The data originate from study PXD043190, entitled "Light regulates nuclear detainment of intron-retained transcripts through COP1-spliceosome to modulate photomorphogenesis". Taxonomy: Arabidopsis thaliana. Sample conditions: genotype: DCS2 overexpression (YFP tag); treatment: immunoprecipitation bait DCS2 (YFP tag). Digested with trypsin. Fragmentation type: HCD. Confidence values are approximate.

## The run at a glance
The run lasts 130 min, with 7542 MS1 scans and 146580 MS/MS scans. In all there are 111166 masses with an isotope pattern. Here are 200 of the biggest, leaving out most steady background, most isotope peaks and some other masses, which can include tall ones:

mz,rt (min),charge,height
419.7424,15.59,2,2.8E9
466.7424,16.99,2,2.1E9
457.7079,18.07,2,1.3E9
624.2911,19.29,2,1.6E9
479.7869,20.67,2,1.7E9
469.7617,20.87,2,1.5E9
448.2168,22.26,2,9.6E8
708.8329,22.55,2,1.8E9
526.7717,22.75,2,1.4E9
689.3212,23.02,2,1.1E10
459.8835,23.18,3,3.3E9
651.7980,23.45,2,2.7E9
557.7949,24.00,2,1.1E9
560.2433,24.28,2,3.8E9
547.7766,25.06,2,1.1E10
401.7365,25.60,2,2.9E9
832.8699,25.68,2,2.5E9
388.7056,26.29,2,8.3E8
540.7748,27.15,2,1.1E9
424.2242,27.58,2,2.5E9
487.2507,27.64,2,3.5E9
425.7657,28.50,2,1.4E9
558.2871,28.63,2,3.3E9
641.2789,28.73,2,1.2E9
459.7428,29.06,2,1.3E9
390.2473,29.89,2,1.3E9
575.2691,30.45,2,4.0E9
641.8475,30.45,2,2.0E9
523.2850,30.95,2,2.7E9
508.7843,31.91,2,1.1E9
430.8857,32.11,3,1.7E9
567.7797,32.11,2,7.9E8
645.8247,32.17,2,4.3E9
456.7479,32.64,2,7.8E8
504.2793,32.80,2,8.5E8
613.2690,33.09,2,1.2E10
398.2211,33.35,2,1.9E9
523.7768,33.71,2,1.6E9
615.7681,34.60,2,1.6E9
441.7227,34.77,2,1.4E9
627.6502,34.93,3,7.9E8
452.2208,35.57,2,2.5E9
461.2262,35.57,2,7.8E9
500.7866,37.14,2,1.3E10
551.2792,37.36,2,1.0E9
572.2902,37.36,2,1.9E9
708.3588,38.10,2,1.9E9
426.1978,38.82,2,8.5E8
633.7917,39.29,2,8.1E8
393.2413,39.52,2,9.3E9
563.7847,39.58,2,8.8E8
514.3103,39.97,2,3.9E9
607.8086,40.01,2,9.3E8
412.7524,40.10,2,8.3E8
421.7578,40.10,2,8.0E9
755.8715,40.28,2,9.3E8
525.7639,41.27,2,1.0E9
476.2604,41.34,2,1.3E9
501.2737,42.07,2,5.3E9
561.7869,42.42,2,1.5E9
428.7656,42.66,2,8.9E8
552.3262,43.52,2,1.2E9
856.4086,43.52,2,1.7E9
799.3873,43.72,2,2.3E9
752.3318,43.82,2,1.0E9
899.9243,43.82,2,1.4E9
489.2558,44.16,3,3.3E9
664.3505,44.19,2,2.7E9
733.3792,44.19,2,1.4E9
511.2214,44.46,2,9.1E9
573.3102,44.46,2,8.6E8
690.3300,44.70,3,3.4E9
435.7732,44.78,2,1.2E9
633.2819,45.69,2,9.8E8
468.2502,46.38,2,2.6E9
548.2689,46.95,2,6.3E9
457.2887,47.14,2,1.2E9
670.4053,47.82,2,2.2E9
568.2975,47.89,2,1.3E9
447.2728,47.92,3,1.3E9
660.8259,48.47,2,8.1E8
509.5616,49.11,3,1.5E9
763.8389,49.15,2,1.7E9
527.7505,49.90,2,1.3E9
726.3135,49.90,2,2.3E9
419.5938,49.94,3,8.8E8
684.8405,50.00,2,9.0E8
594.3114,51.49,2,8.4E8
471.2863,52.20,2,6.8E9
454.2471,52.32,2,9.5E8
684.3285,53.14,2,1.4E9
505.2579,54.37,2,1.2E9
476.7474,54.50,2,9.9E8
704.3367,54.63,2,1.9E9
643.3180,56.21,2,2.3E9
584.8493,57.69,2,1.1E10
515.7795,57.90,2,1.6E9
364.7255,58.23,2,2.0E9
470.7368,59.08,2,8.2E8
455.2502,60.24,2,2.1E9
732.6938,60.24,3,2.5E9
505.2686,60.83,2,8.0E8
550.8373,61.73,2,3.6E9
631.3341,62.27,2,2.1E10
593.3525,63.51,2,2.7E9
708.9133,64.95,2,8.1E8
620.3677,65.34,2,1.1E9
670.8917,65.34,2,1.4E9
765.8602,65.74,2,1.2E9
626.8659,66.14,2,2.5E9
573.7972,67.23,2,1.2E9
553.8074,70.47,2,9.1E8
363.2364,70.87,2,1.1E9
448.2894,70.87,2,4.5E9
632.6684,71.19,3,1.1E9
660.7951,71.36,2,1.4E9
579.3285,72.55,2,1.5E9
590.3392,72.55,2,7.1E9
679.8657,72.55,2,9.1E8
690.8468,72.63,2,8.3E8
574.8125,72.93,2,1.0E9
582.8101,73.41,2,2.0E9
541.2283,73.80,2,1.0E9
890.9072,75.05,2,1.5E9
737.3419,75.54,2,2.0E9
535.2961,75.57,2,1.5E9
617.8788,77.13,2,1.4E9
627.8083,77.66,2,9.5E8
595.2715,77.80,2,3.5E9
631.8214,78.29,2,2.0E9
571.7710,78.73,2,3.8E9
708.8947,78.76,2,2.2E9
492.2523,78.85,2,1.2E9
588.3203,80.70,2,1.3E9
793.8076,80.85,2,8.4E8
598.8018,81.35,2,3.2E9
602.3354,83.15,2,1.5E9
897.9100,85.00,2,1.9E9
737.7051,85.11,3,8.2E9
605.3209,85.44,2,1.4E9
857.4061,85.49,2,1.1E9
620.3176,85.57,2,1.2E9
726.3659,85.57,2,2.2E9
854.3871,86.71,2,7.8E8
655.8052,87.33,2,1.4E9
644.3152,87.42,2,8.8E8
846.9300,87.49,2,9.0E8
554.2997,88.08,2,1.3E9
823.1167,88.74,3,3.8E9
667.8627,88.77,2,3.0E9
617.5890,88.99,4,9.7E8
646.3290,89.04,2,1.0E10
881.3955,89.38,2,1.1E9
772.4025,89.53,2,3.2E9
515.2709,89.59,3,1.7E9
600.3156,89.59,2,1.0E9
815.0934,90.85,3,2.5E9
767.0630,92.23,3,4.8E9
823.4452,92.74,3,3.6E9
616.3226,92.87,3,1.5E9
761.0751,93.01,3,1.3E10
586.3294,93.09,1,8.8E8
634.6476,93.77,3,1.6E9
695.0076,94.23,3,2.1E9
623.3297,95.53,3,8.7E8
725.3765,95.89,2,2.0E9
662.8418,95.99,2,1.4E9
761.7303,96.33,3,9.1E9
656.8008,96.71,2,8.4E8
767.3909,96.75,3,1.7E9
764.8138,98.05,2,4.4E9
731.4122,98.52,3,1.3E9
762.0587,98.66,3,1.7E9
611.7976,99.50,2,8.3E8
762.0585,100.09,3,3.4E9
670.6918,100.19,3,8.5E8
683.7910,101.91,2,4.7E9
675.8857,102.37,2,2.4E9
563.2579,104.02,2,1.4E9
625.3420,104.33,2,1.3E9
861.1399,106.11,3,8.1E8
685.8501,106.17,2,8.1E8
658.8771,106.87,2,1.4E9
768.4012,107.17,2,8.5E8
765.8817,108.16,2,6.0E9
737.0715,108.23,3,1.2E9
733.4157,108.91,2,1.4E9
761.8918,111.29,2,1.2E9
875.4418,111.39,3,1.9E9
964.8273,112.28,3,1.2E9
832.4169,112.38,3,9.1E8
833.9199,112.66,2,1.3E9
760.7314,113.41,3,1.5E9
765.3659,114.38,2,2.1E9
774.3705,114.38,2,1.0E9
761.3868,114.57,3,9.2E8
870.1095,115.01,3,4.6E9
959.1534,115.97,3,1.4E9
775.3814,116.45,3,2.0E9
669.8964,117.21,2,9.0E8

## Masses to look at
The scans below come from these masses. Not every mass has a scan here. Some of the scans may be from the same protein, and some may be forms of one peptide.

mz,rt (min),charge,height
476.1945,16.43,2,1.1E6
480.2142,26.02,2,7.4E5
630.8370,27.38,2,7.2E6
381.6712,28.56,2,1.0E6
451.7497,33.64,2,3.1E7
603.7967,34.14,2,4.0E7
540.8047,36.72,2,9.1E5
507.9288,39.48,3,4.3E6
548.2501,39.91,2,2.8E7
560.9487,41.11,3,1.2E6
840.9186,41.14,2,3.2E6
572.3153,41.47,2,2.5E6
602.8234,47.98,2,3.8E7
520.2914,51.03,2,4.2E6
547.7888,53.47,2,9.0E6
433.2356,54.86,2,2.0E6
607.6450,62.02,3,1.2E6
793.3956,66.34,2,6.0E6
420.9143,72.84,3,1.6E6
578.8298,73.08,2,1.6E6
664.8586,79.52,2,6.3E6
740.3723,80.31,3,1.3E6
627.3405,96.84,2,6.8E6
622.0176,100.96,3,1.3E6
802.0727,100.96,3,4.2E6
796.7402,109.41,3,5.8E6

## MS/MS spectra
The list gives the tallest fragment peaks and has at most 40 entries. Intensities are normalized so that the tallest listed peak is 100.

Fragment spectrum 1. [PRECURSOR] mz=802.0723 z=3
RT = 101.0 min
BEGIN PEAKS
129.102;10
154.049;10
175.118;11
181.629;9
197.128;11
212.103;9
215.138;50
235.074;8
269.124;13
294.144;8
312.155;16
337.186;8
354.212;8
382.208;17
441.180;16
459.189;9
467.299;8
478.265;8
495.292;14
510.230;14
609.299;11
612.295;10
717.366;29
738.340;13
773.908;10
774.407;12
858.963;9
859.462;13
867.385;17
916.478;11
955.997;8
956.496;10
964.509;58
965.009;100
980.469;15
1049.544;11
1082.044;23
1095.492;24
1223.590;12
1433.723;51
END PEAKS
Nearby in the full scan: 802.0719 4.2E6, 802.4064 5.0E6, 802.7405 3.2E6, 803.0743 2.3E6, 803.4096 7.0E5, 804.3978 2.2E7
Likeliest peptide: EISM[Oxidation]PNGLLPLKDIEEVGYDR
Posterior probability: 0.99
Matched peaks: 175.118 y_1 +R | 510.230 y_4 +GYD | 609.299 y_5 +V | 738.340 y_6 +E | 867.385 y_7 +E | 980.469 y_8 +I | 1095.492 y_9 +D | 1223.590 y_10 +K | 612.295 y_10^2 | 1433.723 y_12 +PL | 717.366 y_12^2 | 773.908 y_13^2 +L | 858.963 y_15^2 +GL | 964.509 y_17^2 +PN | 955.997 y_17-NH3^2 | 312.155 b_3-H2O | 459.189 b_4-H2O | 215.138 a_2 | 212.103 internal-PN | 235.074 internal-SM[Oxidation] | 269.124 internal-PNG | 382.208 internal-PNGL | 495.292 internal-PNGLL | 774.407 y_13^2 13C | 859.462 y_15^2 13C | 956.496 y_17-NH3^2 13C | 965.009 y_17^2 13C

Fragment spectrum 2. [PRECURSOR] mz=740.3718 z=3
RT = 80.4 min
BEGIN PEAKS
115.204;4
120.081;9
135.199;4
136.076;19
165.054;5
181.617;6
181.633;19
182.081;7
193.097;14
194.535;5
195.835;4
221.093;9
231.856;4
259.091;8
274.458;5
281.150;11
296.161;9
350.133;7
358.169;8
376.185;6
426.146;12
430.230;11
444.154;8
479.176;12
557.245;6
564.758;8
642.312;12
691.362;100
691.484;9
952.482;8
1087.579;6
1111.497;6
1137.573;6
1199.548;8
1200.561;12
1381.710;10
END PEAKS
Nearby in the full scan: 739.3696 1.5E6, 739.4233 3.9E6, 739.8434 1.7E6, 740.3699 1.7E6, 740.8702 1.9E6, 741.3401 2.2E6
Likeliest peptide: GYEEVFIPPTPTAQMKPGEK
Posterior probability: 0.90
Matched peaks: 430.230 y_4 | 1381.710 y_13 | 691.362 y_13^2 | 221.093 b_2 +GY | 350.133 b_3 +E | 479.176 b_4 +E | 193.097 a_2 | 259.091 internal-EE | 296.161 internal-PPT | 376.185 internal-EVF | 120.081 F immonium | 136.076 Y immonium

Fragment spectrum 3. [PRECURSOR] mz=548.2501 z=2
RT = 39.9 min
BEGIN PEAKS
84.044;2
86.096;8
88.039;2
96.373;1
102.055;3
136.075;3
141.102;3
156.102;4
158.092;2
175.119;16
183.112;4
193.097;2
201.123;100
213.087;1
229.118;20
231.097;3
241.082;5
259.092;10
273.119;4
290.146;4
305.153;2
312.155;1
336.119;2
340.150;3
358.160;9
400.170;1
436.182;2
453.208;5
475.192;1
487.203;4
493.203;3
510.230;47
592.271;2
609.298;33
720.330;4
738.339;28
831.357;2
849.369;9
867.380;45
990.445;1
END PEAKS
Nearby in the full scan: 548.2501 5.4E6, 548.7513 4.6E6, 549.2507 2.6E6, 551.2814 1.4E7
Against scan 1, this peptide measures about 1308.71 Da lighter. Recurring here: that scan's y_1, y_4, y_5, y_6 and y_7.
Likeliest peptide: DIEEVGYDR
Posterior probability: 0.99
Matched peaks: 175.119 y_1 +R | 290.146 y_2 +D | 453.208 y_3 +Y | 510.230 y_4 +G | 609.298 y_5 +V | 305.153 y_5^2 | 738.339 y_6 +E | 867.380 y_7 +E | 229.118 b_2 +DI | 358.160 b_3 +E | 487.203 b_4 +E | 158.092 y_1-NH3 | 273.119 y_2-NH3 | 436.182 y_3-NH3 | 493.203 y_4-NH3 | 592.271 y_5-NH3 | 720.330 y_6-H2O | 849.369 y_7-H2O | 340.150 b_3-H2O | 88.039 a_1 | 201.123 a_2 | 231.097 internal-EE-CO | 241.082 internal-EE-H2O | 259.092 internal-EE | 336.119 internal-GYD | 84.044 E-H2O immonium | 86.096 L/I immonium | 102.055 E immonium | 136.075 Y immonium

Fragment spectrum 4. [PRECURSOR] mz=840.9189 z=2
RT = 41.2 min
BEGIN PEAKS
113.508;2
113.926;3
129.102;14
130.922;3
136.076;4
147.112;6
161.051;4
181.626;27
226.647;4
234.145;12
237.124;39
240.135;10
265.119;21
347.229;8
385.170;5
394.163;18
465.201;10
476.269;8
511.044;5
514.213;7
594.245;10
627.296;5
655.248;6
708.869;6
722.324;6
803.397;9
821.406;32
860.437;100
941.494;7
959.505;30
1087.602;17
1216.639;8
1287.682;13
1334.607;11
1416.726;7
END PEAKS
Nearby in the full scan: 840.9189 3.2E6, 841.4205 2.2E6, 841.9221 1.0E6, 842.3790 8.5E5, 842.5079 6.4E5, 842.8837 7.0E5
Likeliest peptide: TYEAEKVPTGEELSK
Posterior probability: 0.99
Matched peaks: 147.112 y_1 +K | 234.145 y_2 +S | 347.229 y_3 +L | 476.269 y_4 +E | 860.437 y_8 | 959.505 y_9 +V | 1087.602 y_10 +K | 1216.639 y_11 +E | 1287.682 y_12 +A | 1416.726 y_13 +E | 708.869 y_13^2 | 265.119 b_2 +TY | 394.163 b_3 +E | 465.201 b_4 +A | 594.245 b_5 +E | 722.324 b_6 +K | 821.406 b_7 +V | 1334.607 b_12 | 129.102 y_1-H2O | 941.494 y_9-H2O | 803.397 b_7-H2O | 237.124 a_2 | 385.170 internal-PTGE | 514.213 internal-PTGEE | 627.296 internal-PTGEEL | 136.076 Y immonium

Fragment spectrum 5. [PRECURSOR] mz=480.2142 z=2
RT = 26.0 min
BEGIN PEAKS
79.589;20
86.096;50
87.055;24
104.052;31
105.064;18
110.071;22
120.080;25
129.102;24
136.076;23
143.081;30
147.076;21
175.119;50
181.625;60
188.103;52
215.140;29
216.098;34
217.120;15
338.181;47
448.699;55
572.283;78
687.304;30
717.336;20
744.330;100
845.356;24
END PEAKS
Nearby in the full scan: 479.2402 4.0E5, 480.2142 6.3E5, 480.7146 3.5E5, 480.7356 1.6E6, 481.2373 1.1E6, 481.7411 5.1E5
Likeliest peptide: NTGDSFYR
Posterior probability: 0.99
Matched peaks: 175.119 y_1 +R | 338.181 y_2 +Y | 572.283 y_4 +SF | 687.304 y_5 +D | 744.330 y_6 +G | 216.098 b_2 +NT | 87.055 a_1 | 188.103 a_2 | 120.080 F immonium | 136.076 Y immonium

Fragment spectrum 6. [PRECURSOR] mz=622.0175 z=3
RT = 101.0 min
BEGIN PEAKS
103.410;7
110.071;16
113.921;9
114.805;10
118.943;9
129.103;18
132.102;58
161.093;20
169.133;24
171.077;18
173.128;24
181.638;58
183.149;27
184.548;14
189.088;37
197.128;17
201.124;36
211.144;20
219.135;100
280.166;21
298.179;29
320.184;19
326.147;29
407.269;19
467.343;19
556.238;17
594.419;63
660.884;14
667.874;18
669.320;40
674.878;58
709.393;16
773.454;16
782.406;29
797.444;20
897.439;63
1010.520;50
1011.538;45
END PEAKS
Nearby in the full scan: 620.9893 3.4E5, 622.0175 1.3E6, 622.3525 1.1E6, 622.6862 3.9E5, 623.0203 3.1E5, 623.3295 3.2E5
Likeliest peptide: TSHTELLDLKPLPVTSL
Posterior probability: 0.99
Matched peaks: 132.102 y_1 +L | 219.135 y_2 +S | 320.184 y_3 +T | 189.088 b_2 +TS | 326.147 b_3 +H | 556.238 b_5 +TE | 669.320 b_6 +L | 782.406 b_7 +L | 897.439 b_8 +D | 1010.520 b_9 +L | 674.878 b_12^2 +KPL | 201.124 y_2-H2O | 171.077 b_2-H2O | 161.093 a_2 | 169.133 internal-PV-CO | 183.149 internal-PL-CO | 197.128 internal-PV | 211.144 internal-PL | 280.166 internal-PVT-H2O | 298.179 internal-PVT | 407.269 internal-PLPV | 110.071 H immonium

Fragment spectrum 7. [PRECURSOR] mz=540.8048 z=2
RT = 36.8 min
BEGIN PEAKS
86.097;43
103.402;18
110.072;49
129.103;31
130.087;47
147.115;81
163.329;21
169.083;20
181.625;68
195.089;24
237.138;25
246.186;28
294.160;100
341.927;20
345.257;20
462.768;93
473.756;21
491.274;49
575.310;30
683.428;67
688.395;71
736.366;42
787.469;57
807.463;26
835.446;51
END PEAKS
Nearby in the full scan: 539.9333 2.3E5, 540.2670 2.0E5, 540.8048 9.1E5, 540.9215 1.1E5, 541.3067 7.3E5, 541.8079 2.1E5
Likeliest peptide: VGHVIDDVVK
Posterior probability: 0.99
Matched peaks: 147.115 y_1 +K | 246.186 y_2 +V | 345.257 y_3 +V | 575.310 y_5 +DD | 688.395 y_6 +I | 787.469 y_7 +V | 462.768 y_8^2 +H | 491.274 y_9^2 +G | 294.160 b_3 +VGH | 736.366 b_7 | 835.446 b_8 +V | 130.087 y_1-NH3 | 129.103 a_2 | 195.089 internal-GH | 237.138 internal-HV | 86.097 L/I immonium | 110.072 H immonium

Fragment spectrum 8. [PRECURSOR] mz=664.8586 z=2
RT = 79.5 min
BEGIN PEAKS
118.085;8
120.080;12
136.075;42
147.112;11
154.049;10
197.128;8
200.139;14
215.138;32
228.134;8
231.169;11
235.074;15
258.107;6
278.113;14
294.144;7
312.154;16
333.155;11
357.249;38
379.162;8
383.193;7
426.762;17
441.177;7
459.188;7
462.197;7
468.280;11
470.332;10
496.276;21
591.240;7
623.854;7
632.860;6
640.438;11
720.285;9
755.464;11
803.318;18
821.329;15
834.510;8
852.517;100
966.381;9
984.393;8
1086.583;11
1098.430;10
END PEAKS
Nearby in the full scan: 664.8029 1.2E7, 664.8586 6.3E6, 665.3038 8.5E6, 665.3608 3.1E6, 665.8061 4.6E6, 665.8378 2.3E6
Likeliest peptide: EISM[Oxidation]PN[Deamidated]GLLPLK
Posterior probability: 0.99
Matched peaks: 147.112 y_1 +K | 357.249 y_3 +PL | 470.332 y_4 +L | 640.438 y_6 +GL | 755.464 y_7 +N[Deamidated] | 852.517 y_8 +P | 426.762 y_8^2 | 1086.583 y_10 +SM[Oxidation] | 312.154 b_3-H2O | 459.188 b_4-H2O | 215.138 a_2 | 632.860 precursor-CH4SO^2 | 235.074 internal-SM[Oxidation] | 383.193 internal-PN[Deamidated]GL | 496.276 internal-PN[Deamidated]GLL

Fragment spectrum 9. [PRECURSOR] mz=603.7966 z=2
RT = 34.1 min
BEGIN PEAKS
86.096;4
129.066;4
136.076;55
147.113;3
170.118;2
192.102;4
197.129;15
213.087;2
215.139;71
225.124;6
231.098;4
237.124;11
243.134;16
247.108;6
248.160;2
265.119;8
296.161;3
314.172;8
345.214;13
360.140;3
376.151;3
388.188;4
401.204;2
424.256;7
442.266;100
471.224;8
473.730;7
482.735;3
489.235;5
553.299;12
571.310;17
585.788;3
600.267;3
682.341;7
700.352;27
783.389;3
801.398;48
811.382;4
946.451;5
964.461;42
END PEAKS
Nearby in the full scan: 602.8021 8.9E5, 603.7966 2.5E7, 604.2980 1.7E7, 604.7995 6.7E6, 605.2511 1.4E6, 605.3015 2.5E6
Likeliest peptide: EIYTEEPPTK
Posterior probability: 0.99
Matched peaks: 147.113 y_1 +K | 248.160 y_2 +T | 345.214 y_3 +P | 442.266 y_4 +P | 571.310 y_5 +E | 700.352 y_6 +E | 801.398 y_7 +T | 401.204 y_7^2 | 964.461 y_8 +Y | 482.735 y_8^2 | 243.134 b_2 +EI | 424.256 y_4-H2O | 553.299 y_5-H2O | 682.341 y_6-H2O | 783.389 y_7-H2O | 946.451 y_8-H2O | 473.730 y_8-H2O^2 | 225.124 b_2-H2O | 388.188 b_3-H2O | 489.235 b_4-H2O | 215.139 a_2 | 213.087 internal-TE-H2O | 231.098 internal-TE | 237.124 internal-YT-CO | 247.108 internal-YT-H2O | 265.119 internal-YT | 296.161 internal-PPT | 360.140 internal-TEE | 86.096 L/I immonium | 136.076 Y immonium

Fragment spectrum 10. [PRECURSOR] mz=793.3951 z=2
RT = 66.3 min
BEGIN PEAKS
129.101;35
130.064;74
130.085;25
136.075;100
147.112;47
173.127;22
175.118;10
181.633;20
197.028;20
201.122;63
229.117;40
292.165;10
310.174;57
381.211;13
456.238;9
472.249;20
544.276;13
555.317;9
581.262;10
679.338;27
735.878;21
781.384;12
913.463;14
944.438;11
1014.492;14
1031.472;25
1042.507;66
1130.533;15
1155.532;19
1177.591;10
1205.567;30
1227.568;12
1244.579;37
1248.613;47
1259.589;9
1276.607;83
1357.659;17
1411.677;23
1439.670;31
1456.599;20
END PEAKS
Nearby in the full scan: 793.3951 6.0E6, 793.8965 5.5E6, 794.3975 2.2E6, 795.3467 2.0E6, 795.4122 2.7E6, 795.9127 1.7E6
Likeliest peptide: DLLNVSRDEYAYK
Posterior probability: 0.99
Matched peaks: 147.112 y_1 +K | 310.174 y_2 +Y | 381.211 y_3 +A | 544.276 y_4 +Y | 944.438 y_7 +RDE | 1031.472 y_8 +S | 1130.533 y_9 +V | 1244.579 y_10 +N | 1357.659 y_11 +L | 679.338 y_11^2 | 735.878 y_12^2 +L | 229.117 b_2 +DL | 456.238 b_4 +LN | 555.317 b_5 +V | 913.463 b_8 +SRD | 1042.507 b_9 +E | 1205.567 b_10 +Y | 1276.607 b_11 +A | 1439.670 b_12 +Y | 129.101 y_1-H2O | 130.085 y_1-NH3 | 292.165 y_2-H2O | 1227.568 y_10-NH3 | 1259.589 b_11-NH3 | 201.122 a_2 | 1248.613 a_11 | 1411.677 a_12 | 136.075 Y immonium

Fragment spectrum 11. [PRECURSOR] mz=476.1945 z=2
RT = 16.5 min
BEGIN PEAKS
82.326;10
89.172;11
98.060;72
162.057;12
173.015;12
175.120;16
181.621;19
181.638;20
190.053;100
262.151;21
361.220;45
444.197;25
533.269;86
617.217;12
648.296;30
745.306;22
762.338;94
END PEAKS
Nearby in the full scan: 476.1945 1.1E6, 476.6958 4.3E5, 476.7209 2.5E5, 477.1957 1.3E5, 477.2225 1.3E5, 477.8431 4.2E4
Likeliest peptide: [Acetyl]-M[Oxidation]NDGDVSR
Posterior probability: 0.99
Matched peaks: 175.120 y_1 +R | 262.151 y_2 +S | 361.220 y_3 +V | 533.269 y_5 +GD | 648.296 y_6 +D | 762.338 y_7 +N | 190.053 b_1 +[Acetyl]-M[Oxidation] | 745.306 y_7-NH3 | 162.057 a_1 | 444.197 precursor-CH4SO^2

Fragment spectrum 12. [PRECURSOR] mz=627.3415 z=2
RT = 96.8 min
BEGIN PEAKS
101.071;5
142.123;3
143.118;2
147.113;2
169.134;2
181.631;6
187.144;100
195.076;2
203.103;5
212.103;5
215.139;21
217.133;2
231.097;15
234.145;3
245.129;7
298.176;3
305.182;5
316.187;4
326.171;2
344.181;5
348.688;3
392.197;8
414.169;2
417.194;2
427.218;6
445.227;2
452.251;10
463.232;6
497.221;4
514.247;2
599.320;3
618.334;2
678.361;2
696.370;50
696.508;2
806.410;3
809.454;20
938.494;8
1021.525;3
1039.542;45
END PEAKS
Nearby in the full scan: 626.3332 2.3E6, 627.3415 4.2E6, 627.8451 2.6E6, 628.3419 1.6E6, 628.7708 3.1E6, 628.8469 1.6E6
Likeliest peptide: TITELPFFASK
Posterior probability: 0.99
Matched peaks: 147.113 y_1 +K | 234.145 y_2 +S | 305.182 y_3 +A | 452.251 y_4 +F | 599.320 y_5 +F | 696.370 y_6 +P | 348.688 y_6^2 | 809.454 y_7 +L | 938.494 y_8 +E | 1039.542 y_9 +T | 215.139 b_2 +TI | 316.187 b_3 +T | 445.227 b_4 +E | 678.361 y_6-H2O | 1021.525 y_9-H2O | 298.176 b_3-H2O | 427.218 b_4-H2O | 187.144 a_2 | 618.334 precursor-H2O^2 | 203.103 internal-TE-CO | 217.133 internal-PF-CO | 231.097 internal-TE | 245.129 internal-PF | 326.171 internal-ITE-H2O | 344.181 internal-ITE | 392.197 internal-PFF | 463.232 internal-PFFA

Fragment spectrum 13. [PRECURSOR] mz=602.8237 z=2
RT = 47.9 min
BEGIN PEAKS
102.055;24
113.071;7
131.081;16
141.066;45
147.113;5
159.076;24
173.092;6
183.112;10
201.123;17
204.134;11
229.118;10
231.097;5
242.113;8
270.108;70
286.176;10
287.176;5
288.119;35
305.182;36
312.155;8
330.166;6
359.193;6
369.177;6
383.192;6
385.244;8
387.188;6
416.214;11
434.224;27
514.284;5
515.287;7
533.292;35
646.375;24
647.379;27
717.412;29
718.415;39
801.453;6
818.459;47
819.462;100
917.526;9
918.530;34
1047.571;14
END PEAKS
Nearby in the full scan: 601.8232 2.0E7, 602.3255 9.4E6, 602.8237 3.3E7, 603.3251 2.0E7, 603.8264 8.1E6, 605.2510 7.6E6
Likeliest peptide: GTEVTAIVETGK
Posterior probability: 0.99
Matched peaks: 147.113 y_1 +K | 204.134 y_2 +G | 305.182 y_3 +T | 434.224 y_4 +E | 533.292 y_5 +V | 646.375 y_6 +I | 717.412 y_7 +A | 818.459 y_8 +T | 917.526 y_9 +V | 159.076 b_2 +GT | 288.119 b_3 +E | 387.188 b_4 +V | 416.214 y_4-H2O | 515.287 y_5-H2O | 141.066 b_2-H2O | 270.108 b_3-H2O | 369.177 b_4-H2O | 131.081 a_2 | 359.193 a_4 | 173.092 internal-TA | 183.112 internal-VT-H2O | 201.123 internal-VT | 229.118 internal-EV | 231.097 internal-TE | 286.176 internal-TAI | 312.155 internal-TEV-H2O | 330.166 internal-TEV | 385.244 internal-VTAI | 102.055 E immonium

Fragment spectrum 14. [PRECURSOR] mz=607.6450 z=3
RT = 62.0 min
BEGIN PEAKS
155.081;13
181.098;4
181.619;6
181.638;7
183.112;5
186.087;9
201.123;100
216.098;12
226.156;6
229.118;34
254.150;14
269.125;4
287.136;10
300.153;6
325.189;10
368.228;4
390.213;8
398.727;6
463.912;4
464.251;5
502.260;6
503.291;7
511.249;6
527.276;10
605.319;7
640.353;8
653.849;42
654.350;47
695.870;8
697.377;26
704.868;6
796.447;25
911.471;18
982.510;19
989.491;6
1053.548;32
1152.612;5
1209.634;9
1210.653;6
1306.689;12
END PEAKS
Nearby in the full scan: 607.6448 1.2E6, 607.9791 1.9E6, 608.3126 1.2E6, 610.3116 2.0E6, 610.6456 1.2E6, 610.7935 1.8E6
Likeliest peptide: DIANTPGVAADVGHINTR
Posterior probability: 0.99
Matched peaks: 390.213 y_3 +NTR | 503.291 y_4 +I | 640.353 y_5 +H | 697.377 y_6 +G | 796.447 y_7 +V | 398.727 y_7^2 | 911.471 y_8 +D | 982.510 y_9 +A | 1053.548 y_10 +A | 527.276 y_10^2 | 1152.612 y_11 +V | 1209.634 y_12 +G | 605.319 y_12^2 | 1306.689 y_13 +P | 653.849 y_13^2 | 229.118 b_2 +DI | 300.153 b_3 +A | 201.123 a_2 | 155.081 internal-PG | 186.087 internal-AN | 216.098 internal-NT | 254.150 internal-PGV | 269.125 internal-ANT-H2O | 287.136 internal-ANT | 325.189 internal-PGVA | 511.249 internal-PGVAAD | 654.350 y_13^2 13C

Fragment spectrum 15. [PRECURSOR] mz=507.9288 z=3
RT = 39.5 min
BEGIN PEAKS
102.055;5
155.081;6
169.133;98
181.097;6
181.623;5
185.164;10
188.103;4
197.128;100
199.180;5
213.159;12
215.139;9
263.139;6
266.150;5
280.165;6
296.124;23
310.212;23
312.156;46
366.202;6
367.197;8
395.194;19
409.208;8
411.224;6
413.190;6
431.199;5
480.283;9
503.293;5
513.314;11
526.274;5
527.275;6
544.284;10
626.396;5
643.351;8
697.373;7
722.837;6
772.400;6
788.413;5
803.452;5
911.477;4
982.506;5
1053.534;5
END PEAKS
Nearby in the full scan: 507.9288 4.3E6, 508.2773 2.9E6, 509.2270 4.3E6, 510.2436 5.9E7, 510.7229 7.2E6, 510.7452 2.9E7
Relative to scan 14, the neutral mass is about 299.15 Da lighter. Recurring here: that scan's y_4, y_6, y_8, y_9, y_10 and y_10^2.
Likeliest peptide: NTPGVAADVGHINTR
Posterior probability: 0.85
Matched peaks: 503.293 y_4 | 697.373 y_6 +GH | 911.477 y_8 +DV | 982.506 y_9 +A | 1053.534 y_10 +A | 527.275 y_10^2 | 296.124 b_3-NH3 | 188.103 a_2

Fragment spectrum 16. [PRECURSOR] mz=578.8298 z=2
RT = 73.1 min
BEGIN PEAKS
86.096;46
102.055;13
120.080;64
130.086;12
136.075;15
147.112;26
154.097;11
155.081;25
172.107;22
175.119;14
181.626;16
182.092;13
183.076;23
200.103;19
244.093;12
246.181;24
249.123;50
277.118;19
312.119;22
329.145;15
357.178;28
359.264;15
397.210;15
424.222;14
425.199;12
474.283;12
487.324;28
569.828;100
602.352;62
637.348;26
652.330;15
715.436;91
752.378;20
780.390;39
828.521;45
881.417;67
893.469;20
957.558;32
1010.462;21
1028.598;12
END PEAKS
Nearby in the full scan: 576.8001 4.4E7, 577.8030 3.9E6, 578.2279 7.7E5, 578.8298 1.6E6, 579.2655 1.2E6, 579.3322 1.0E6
Likeliest peptide: QAEIIDQLVK
Posterior probability: 0.99
Matched peaks: 147.112 y_1 +K | 246.181 y_2 +V | 359.264 y_3 +L | 487.324 y_4 +Q | 602.352 y_5 +D | 715.436 y_6 +I | 828.521 y_7 +I | 957.558 y_8 +E | 1028.598 y_9 +A | 200.103 b_2 +QA | 329.145 b_3 +E | 130.086 y_1-NH3 | 182.092 b_2-H2O | 183.076 b_2-NH3 | 312.119 b_3-NH3 | 424.222 b_4-H2O | 425.199 b_4-NH3 | 652.330 b_6-H2O | 780.390 b_7-H2O | 893.469 b_8-H2O | 172.107 a_2 | 569.828 precursor-H2O^2 | 244.093 internal-DQ | 357.178 internal-IDQ | 86.096 L/I immonium | 102.055 E immonium

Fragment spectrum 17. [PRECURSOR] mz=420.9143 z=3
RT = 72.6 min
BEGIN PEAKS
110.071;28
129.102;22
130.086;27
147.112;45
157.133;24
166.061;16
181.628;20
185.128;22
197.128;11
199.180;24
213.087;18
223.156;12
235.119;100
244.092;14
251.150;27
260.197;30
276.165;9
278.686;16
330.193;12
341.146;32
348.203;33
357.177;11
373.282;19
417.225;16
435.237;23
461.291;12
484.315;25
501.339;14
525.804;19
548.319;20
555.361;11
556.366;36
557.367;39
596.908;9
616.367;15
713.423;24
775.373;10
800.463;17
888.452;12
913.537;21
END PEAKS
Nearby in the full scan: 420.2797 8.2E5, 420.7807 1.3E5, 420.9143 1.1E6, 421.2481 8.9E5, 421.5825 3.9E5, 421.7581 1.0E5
Likeliest peptide: LPHLSPDQILK
Posterior probability: 0.99
Matched peaks: 147.112 y_1 +K | 260.197 y_2 +L | 373.282 y_3 +I | 501.339 y_4 +Q | 616.367 y_5 +D | 713.423 y_6 +P | 800.463 y_7 +S | 913.537 y_8 +L | 525.804 y_9^2 +H | 348.203 b_3 +LPH | 461.291 b_4 +L | 548.319 b_5 +S | 888.452 b_8 +PDQ | 129.102 y_1-H2O | 130.086 y_1-NH3 | 484.315 y_4-NH3 | 330.193 b_3-H2O | 213.087 internal-PD | 223.156 internal-HL-CO | 235.119 internal-PH | 244.092 internal-DQ | 251.150 internal-HL | 341.146 internal-PDQ | 357.177 internal-DQI | 435.237 internal-PHLS | 110.071 H immonium

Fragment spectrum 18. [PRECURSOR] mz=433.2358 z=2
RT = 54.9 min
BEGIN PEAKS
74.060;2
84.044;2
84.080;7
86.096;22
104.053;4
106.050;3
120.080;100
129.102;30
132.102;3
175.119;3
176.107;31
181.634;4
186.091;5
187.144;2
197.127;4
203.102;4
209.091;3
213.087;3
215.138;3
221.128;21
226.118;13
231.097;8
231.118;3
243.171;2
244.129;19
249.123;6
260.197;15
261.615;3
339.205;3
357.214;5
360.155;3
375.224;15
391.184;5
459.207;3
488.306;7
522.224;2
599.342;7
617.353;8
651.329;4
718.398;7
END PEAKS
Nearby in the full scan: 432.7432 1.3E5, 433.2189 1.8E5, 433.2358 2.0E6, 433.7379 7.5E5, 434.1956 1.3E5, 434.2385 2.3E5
Likeliest peptide: FTEIDKL
Posterior probability: 0.99
Matched peaks: 132.102 y_1 +L | 260.197 y_2 +K | 375.224 y_3 +D | 488.306 y_4 +I | 617.353 y_5 +E | 718.398 y_6 +T | 249.123 b_2 +FT | 243.171 y_2-NH3 | 357.214 y_3-H2O | 599.342 y_5-H2O | 360.155 b_3-H2O | 221.128 a_2 | 203.102 internal-TE-CO | 213.087 internal-TE-H2O | 231.097 internal-TE | 244.129 internal-DK | 459.207 internal-TEID | 74.060 T immonium | 84.044 E-H2O immonium | 84.080 K-NH3 immonium | 86.096 L/I immonium | 120.080 F immonium

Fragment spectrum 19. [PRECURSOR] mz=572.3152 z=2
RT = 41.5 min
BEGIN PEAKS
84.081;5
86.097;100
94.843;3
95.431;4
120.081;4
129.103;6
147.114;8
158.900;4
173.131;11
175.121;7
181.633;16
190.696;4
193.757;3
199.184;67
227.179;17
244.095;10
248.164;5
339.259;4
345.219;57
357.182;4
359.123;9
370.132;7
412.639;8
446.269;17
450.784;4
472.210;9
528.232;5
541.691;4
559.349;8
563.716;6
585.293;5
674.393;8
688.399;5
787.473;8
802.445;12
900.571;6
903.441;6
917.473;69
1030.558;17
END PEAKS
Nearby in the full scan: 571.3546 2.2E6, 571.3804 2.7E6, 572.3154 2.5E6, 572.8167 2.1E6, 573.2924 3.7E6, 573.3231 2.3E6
Likeliest peptide: IIDNELTPTK
Posterior probability: 0.99
Matched peaks: 147.114 y_1 +K | 248.164 y_2 +T | 345.219 y_3 +P | 446.269 y_4 +T | 559.349 y_5 +L | 688.399 y_6 +E | 802.445 y_7 +N | 917.473 y_8 +D | 1030.558 y_9 +I | 227.179 b_2 +II | 585.293 b_5 +DNE | 129.103 y_1-H2O | 199.184 a_2 | 244.095 internal-NE | 357.182 internal-NEL | 359.123 internal-DNE | 472.210 internal-IDNE | 84.081 K-NH3 immonium | 86.097 L/I immonium

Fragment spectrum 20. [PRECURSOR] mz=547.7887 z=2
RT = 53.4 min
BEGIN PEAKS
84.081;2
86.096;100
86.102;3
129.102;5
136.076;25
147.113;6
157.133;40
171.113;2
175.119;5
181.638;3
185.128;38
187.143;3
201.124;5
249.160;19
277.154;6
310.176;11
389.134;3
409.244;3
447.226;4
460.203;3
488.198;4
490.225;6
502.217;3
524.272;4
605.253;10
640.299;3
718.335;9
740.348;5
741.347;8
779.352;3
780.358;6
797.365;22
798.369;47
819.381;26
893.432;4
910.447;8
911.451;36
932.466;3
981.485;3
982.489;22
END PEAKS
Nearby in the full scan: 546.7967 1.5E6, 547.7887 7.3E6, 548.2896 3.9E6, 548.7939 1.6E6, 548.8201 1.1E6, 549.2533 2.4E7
Likeliest peptide: IAIGTDDVYK
Posterior probability: 0.99
Matched peaks: 147.113 y_1 +K | 310.176 y_2 +Y | 409.244 y_3 +V | 524.272 y_4 +D | 740.348 y_6 +TD | 797.365 y_7 +G | 910.447 y_8 +I | 981.485 y_9 +A | 185.128 b_2 +IA | 129.102 y_1-H2O | 779.352 y_7-H2O | 893.432 y_8-NH3 | 157.133 a_2 | 171.113 internal-IG | 84.081 K-NH3 immonium | 86.096 L/I immonium | 136.076 Y immonium

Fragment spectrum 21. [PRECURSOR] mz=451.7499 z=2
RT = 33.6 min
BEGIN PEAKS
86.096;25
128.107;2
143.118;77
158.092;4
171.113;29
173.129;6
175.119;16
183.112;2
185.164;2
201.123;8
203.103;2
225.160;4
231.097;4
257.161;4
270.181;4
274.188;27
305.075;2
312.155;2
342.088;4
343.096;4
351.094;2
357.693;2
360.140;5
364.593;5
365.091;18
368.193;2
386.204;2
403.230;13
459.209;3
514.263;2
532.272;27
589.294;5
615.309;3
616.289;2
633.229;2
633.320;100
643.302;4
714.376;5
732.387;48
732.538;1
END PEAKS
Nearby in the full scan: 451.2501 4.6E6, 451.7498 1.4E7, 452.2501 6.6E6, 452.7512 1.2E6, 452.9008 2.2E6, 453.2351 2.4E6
Likeliest peptide: GLVTEEVR
Posterior probability: 0.99
Matched peaks: 175.119 y_1 +R | 274.188 y_2 +V | 403.230 y_3 +E | 532.272 y_4 +E | 633.320 y_5 +T | 732.387 y_6 +V | 171.113 b_2 +GL | 270.181 b_3 +V | 158.092 y_1-NH3 | 257.161 y_2-NH3 | 386.204 y_3-NH3 | 514.263 y_4-H2O | 615.309 y_5-H2O | 616.289 y_5-NH3 | 714.376 y_6-H2O | 357.693 y_6-H2O^2 | 143.118 a_2 | 173.129 internal-VT-CO | 183.112 internal-VT-H2O | 201.123 internal-VT | 203.103 internal-TE-CO | 231.097 internal-TE | 360.140 internal-TEE | 459.209 internal-VTEE | 86.096 L/I immonium

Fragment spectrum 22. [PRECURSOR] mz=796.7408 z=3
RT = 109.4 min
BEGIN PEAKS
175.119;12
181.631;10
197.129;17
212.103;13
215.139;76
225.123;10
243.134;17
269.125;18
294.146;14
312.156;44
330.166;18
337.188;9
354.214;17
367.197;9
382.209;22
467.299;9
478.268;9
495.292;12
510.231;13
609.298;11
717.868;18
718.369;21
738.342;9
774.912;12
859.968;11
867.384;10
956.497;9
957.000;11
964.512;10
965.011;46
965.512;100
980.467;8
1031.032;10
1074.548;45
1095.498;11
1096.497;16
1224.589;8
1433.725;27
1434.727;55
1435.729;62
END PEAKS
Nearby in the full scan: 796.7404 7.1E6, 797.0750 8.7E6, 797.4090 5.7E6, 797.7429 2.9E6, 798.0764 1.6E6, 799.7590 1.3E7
Against scan 1, this peptide measures about 15.99 Da lighter. Recurring here: that scan's y_4, y_5, y_6, y_7, y_8, y_9, y_12 and y_17^2.
Likeliest peptide: EISMPNGLLPLKDIEEVGYDR
Posterior probability: 0.99
Matched peaks: 175.119 y_1 +R | 510.231 y_4 +GYD | 609.298 y_5 +V | 738.342 y_6 +E | 867.384 y_7 +E | 980.467 y_8 +I | 1095.498 y_9 +D | 1433.725 y_12 +PLK | 964.512 y_17^2 | 243.134 b_2 +EI | 330.166 b_3 +S | 225.123 b_2-H2O | 312.156 b_3-H2O | 215.139 a_2 | 269.125 internal-PNG | 382.209 internal-PNGL | 495.292 internal-PNGLL

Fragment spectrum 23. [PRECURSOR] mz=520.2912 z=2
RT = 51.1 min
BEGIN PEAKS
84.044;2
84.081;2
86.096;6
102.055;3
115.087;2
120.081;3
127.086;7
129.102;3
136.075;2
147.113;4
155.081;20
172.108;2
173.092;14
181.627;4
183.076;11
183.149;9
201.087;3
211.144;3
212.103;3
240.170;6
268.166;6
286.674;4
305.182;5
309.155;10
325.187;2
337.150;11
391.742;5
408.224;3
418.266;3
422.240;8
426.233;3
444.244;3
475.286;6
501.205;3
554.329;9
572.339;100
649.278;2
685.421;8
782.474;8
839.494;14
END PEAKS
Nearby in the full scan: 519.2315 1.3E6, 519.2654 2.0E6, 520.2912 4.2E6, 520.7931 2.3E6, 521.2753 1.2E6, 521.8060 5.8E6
Likeliest peptide: EAGPLPGLGTK
Posterior probability: 0.99
Matched peaks: 147.113 y_1 +K | 305.182 y_3 +GT | 418.266 y_4 +L | 475.286 y_5 +G | 572.339 y_6 +P | 286.674 y_6^2 | 685.421 y_7 +L | 782.474 y_8 +P | 391.742 y_8^2 | 839.494 y_9 +G | 201.087 b_2 +EA | 129.102 y_1-H2O | 554.329 y_6-H2O | 183.076 b_2-H2O | 337.150 b_4-H2O | 102.055 a_1 | 173.092 a_2 | 127.086 internal-GP-CO | 155.081 internal-GP | 183.149 internal-PL-CO | 211.144 internal-PL | 268.166 internal-GPL | 325.187 internal-PGLG | 426.233 internal-PGLGT | 84.044 E-H2O immonium | 84.081 K-NH3 immonium | 86.096 L/I immonium

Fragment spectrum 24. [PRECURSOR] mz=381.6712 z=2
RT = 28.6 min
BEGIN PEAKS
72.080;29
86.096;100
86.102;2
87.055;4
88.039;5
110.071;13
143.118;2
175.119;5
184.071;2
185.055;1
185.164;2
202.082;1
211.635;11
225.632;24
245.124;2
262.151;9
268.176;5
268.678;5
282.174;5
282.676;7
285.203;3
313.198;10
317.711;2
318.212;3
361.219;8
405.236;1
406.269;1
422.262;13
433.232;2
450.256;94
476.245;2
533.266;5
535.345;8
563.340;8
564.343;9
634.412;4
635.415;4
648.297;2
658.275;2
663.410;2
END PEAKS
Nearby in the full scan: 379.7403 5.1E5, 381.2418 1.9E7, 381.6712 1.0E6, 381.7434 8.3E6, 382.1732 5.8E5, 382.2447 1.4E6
Compared with scan 11, the neutral mass is about 189.05 Da lighter. The peaks in common include scan 11's y_1, y_2, y_3, y_5 and y_6.
Likeliest peptide: NDGDVSR
Posterior probability: 0.99
Matched peaks: 175.119 y_1 +R | 262.151 y_2 +S | 361.219 y_3 +V | 476.245 y_4 +D | 533.266 y_5 +G | 648.297 y_6 +D | 245.124 y_2-NH3 | 87.055 a_1 | 202.082 a_2 | 72.080 V immonium | 88.039 D immonium

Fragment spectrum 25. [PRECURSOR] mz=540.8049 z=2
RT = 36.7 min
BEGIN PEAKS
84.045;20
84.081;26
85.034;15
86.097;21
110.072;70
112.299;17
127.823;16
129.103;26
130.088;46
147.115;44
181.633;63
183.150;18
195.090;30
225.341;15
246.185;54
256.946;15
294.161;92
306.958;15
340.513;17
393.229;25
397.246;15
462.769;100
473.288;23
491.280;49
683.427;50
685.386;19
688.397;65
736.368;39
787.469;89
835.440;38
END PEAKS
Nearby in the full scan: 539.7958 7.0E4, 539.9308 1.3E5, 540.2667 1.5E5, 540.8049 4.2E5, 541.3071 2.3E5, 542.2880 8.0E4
The same precursor as scan 7 and at about the same time. The peaks in common include that scan's b_7, b_8, y_1, y_2, y_6, y_7, y_8^2 and y_9^2.
Likeliest peptide: VGHVIDDVVK
Posterior probability: 0.99
Matched peaks: 147.115 y_1 +K | 246.185 y_2 +V | 688.397 y_6 | 787.469 y_7 +V | 462.769 y_8^2 +H | 491.280 y_9^2 +G | 294.161 b_3 +VGH | 393.229 b_4 +V | 736.368 b_7 +IDD | 835.440 b_8 +V | 130.088 y_1-NH3 | 129.103 a_2 | 195.090 internal-GH | 84.081 K-NH3 immonium | 86.097 L/I immonium | 110.072 H immonium

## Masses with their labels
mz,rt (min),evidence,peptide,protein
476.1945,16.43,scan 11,[Acetyl]-M[Oxidation]NDGDVSR,VHA-E1
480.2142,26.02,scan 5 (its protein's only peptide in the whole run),NTGDSFYR,Uncharacterized protein (A0A5S9X6U9) (rests on one peptide)
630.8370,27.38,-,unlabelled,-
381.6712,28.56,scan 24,NDGDVSR,VHA-E1
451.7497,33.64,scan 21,GLVTEEVR,hypothetical protein (A0A5S9TFP6)
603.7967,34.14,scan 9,EIYTEEPPTK,hypothetical protein (A0A5S9TFP6)
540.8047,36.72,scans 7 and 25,VGHVIDDVVK,ACA8
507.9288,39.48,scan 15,NTPGVAADVGHINTR,At1g53240 (or a close relative)
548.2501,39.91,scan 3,DIEEVGYDR,hypothetical protein (A0A5S9TFP6)
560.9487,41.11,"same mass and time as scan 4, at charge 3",TYEAEKVPTGEELSK,ACA8
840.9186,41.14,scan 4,TYEAEKVPTGEELSK,ACA8
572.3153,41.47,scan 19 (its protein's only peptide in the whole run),IIDNELTPTK,GLY1 (rests on one peptide)
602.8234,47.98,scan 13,GTEVTAIVETGK,hypothetical protein (A0A5S9TFP6)
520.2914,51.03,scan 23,EAGPLPGLGTK,GLX1
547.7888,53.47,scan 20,IAIGTDDVYK,GLX1 (or a close relative)
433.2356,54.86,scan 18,FTEIDKL,hypothetical protein (A0A5S9TFP6)
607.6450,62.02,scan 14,DIANTPGVAADVGHINTR,At1g53240 (or a close relative)
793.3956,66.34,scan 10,DLLNVSRDEYAYK,VHA-E1
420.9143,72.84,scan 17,LPHLSPDQILK,CSN7
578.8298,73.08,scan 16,QAEIIDQLVK,CSN7
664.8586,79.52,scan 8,EISM[Oxidation]PN[Deamidated]GLLPLK,hypothetical protein (A0A5S9TFP6)
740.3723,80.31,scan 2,GYEEVFIPPTPTAQMKPGEK,BRR2C
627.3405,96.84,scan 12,TITELPFFASK,At1g53240 (or a close relative)
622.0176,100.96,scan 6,TSHTELLDLKPLPVTSL,BRR2C
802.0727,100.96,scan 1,EISM[Oxidation]PNGLLPLKDIEEVGYDR,hypothetical protein (A0A5S9TFP6)
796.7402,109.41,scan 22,EISMPNGLLPLKDIEEVGYDR,hypothetical protein (A0A5S9TFP6)

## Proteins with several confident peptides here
- Scans 1, 3, 8, 9, 13, 18, 21 and 22: 7 peptides of hypothetical protein (AT9943_LOCUS759, A0A5S9TFP6). These scans cover residues 2-9, 31-51, 68-74, 78-89 and 109-118 of its 180 residues.
- Scans 2 and 6: 2 peptides of DExH-box ATP-dependent RNA helicase DExH14 (BRR2C, Q9FNQ1). These scans cover residues 468-487 and 1326-1342 of its 2157 residues.
- Scans 4, 7 and 25: 2 peptides of Calcium-transporting ATPase 8, plasma membrane-type (ACA8, Q9LF79). These scans cover residues 416-425 and 650-664 of its 1074 residues.
- Scans 10, 11 and 24: 3 peptides of V-type proton ATPase subunit E1 (VHA-E1, Q39258). These scans cover residues 1-8 and 99-111 of its 230 residues.
- Scans 12, 14 and 15: 3 peptides of Malate dehydrogenase 1, mitochondrial (At1g53240, Q9ZP06). These scans cover residues 62-79 and 286-296 of its 341 residues. Each could also come from a close relative.
- Scans 16 and 17: 2 peptides of COP9 signalosome complex subunit 7 (CSN7, Q94JU3). These scans cover residues 7-16 and 84-94 of its 260 residues.
- Scans 20 and 23: 2 peptides of Lactoylglutathione lyase GLX1 (GLX1, O65398). These scans cover residues 220-229 and 248-258 of its 283 residues. 1 of the peptides could also come from a close relative.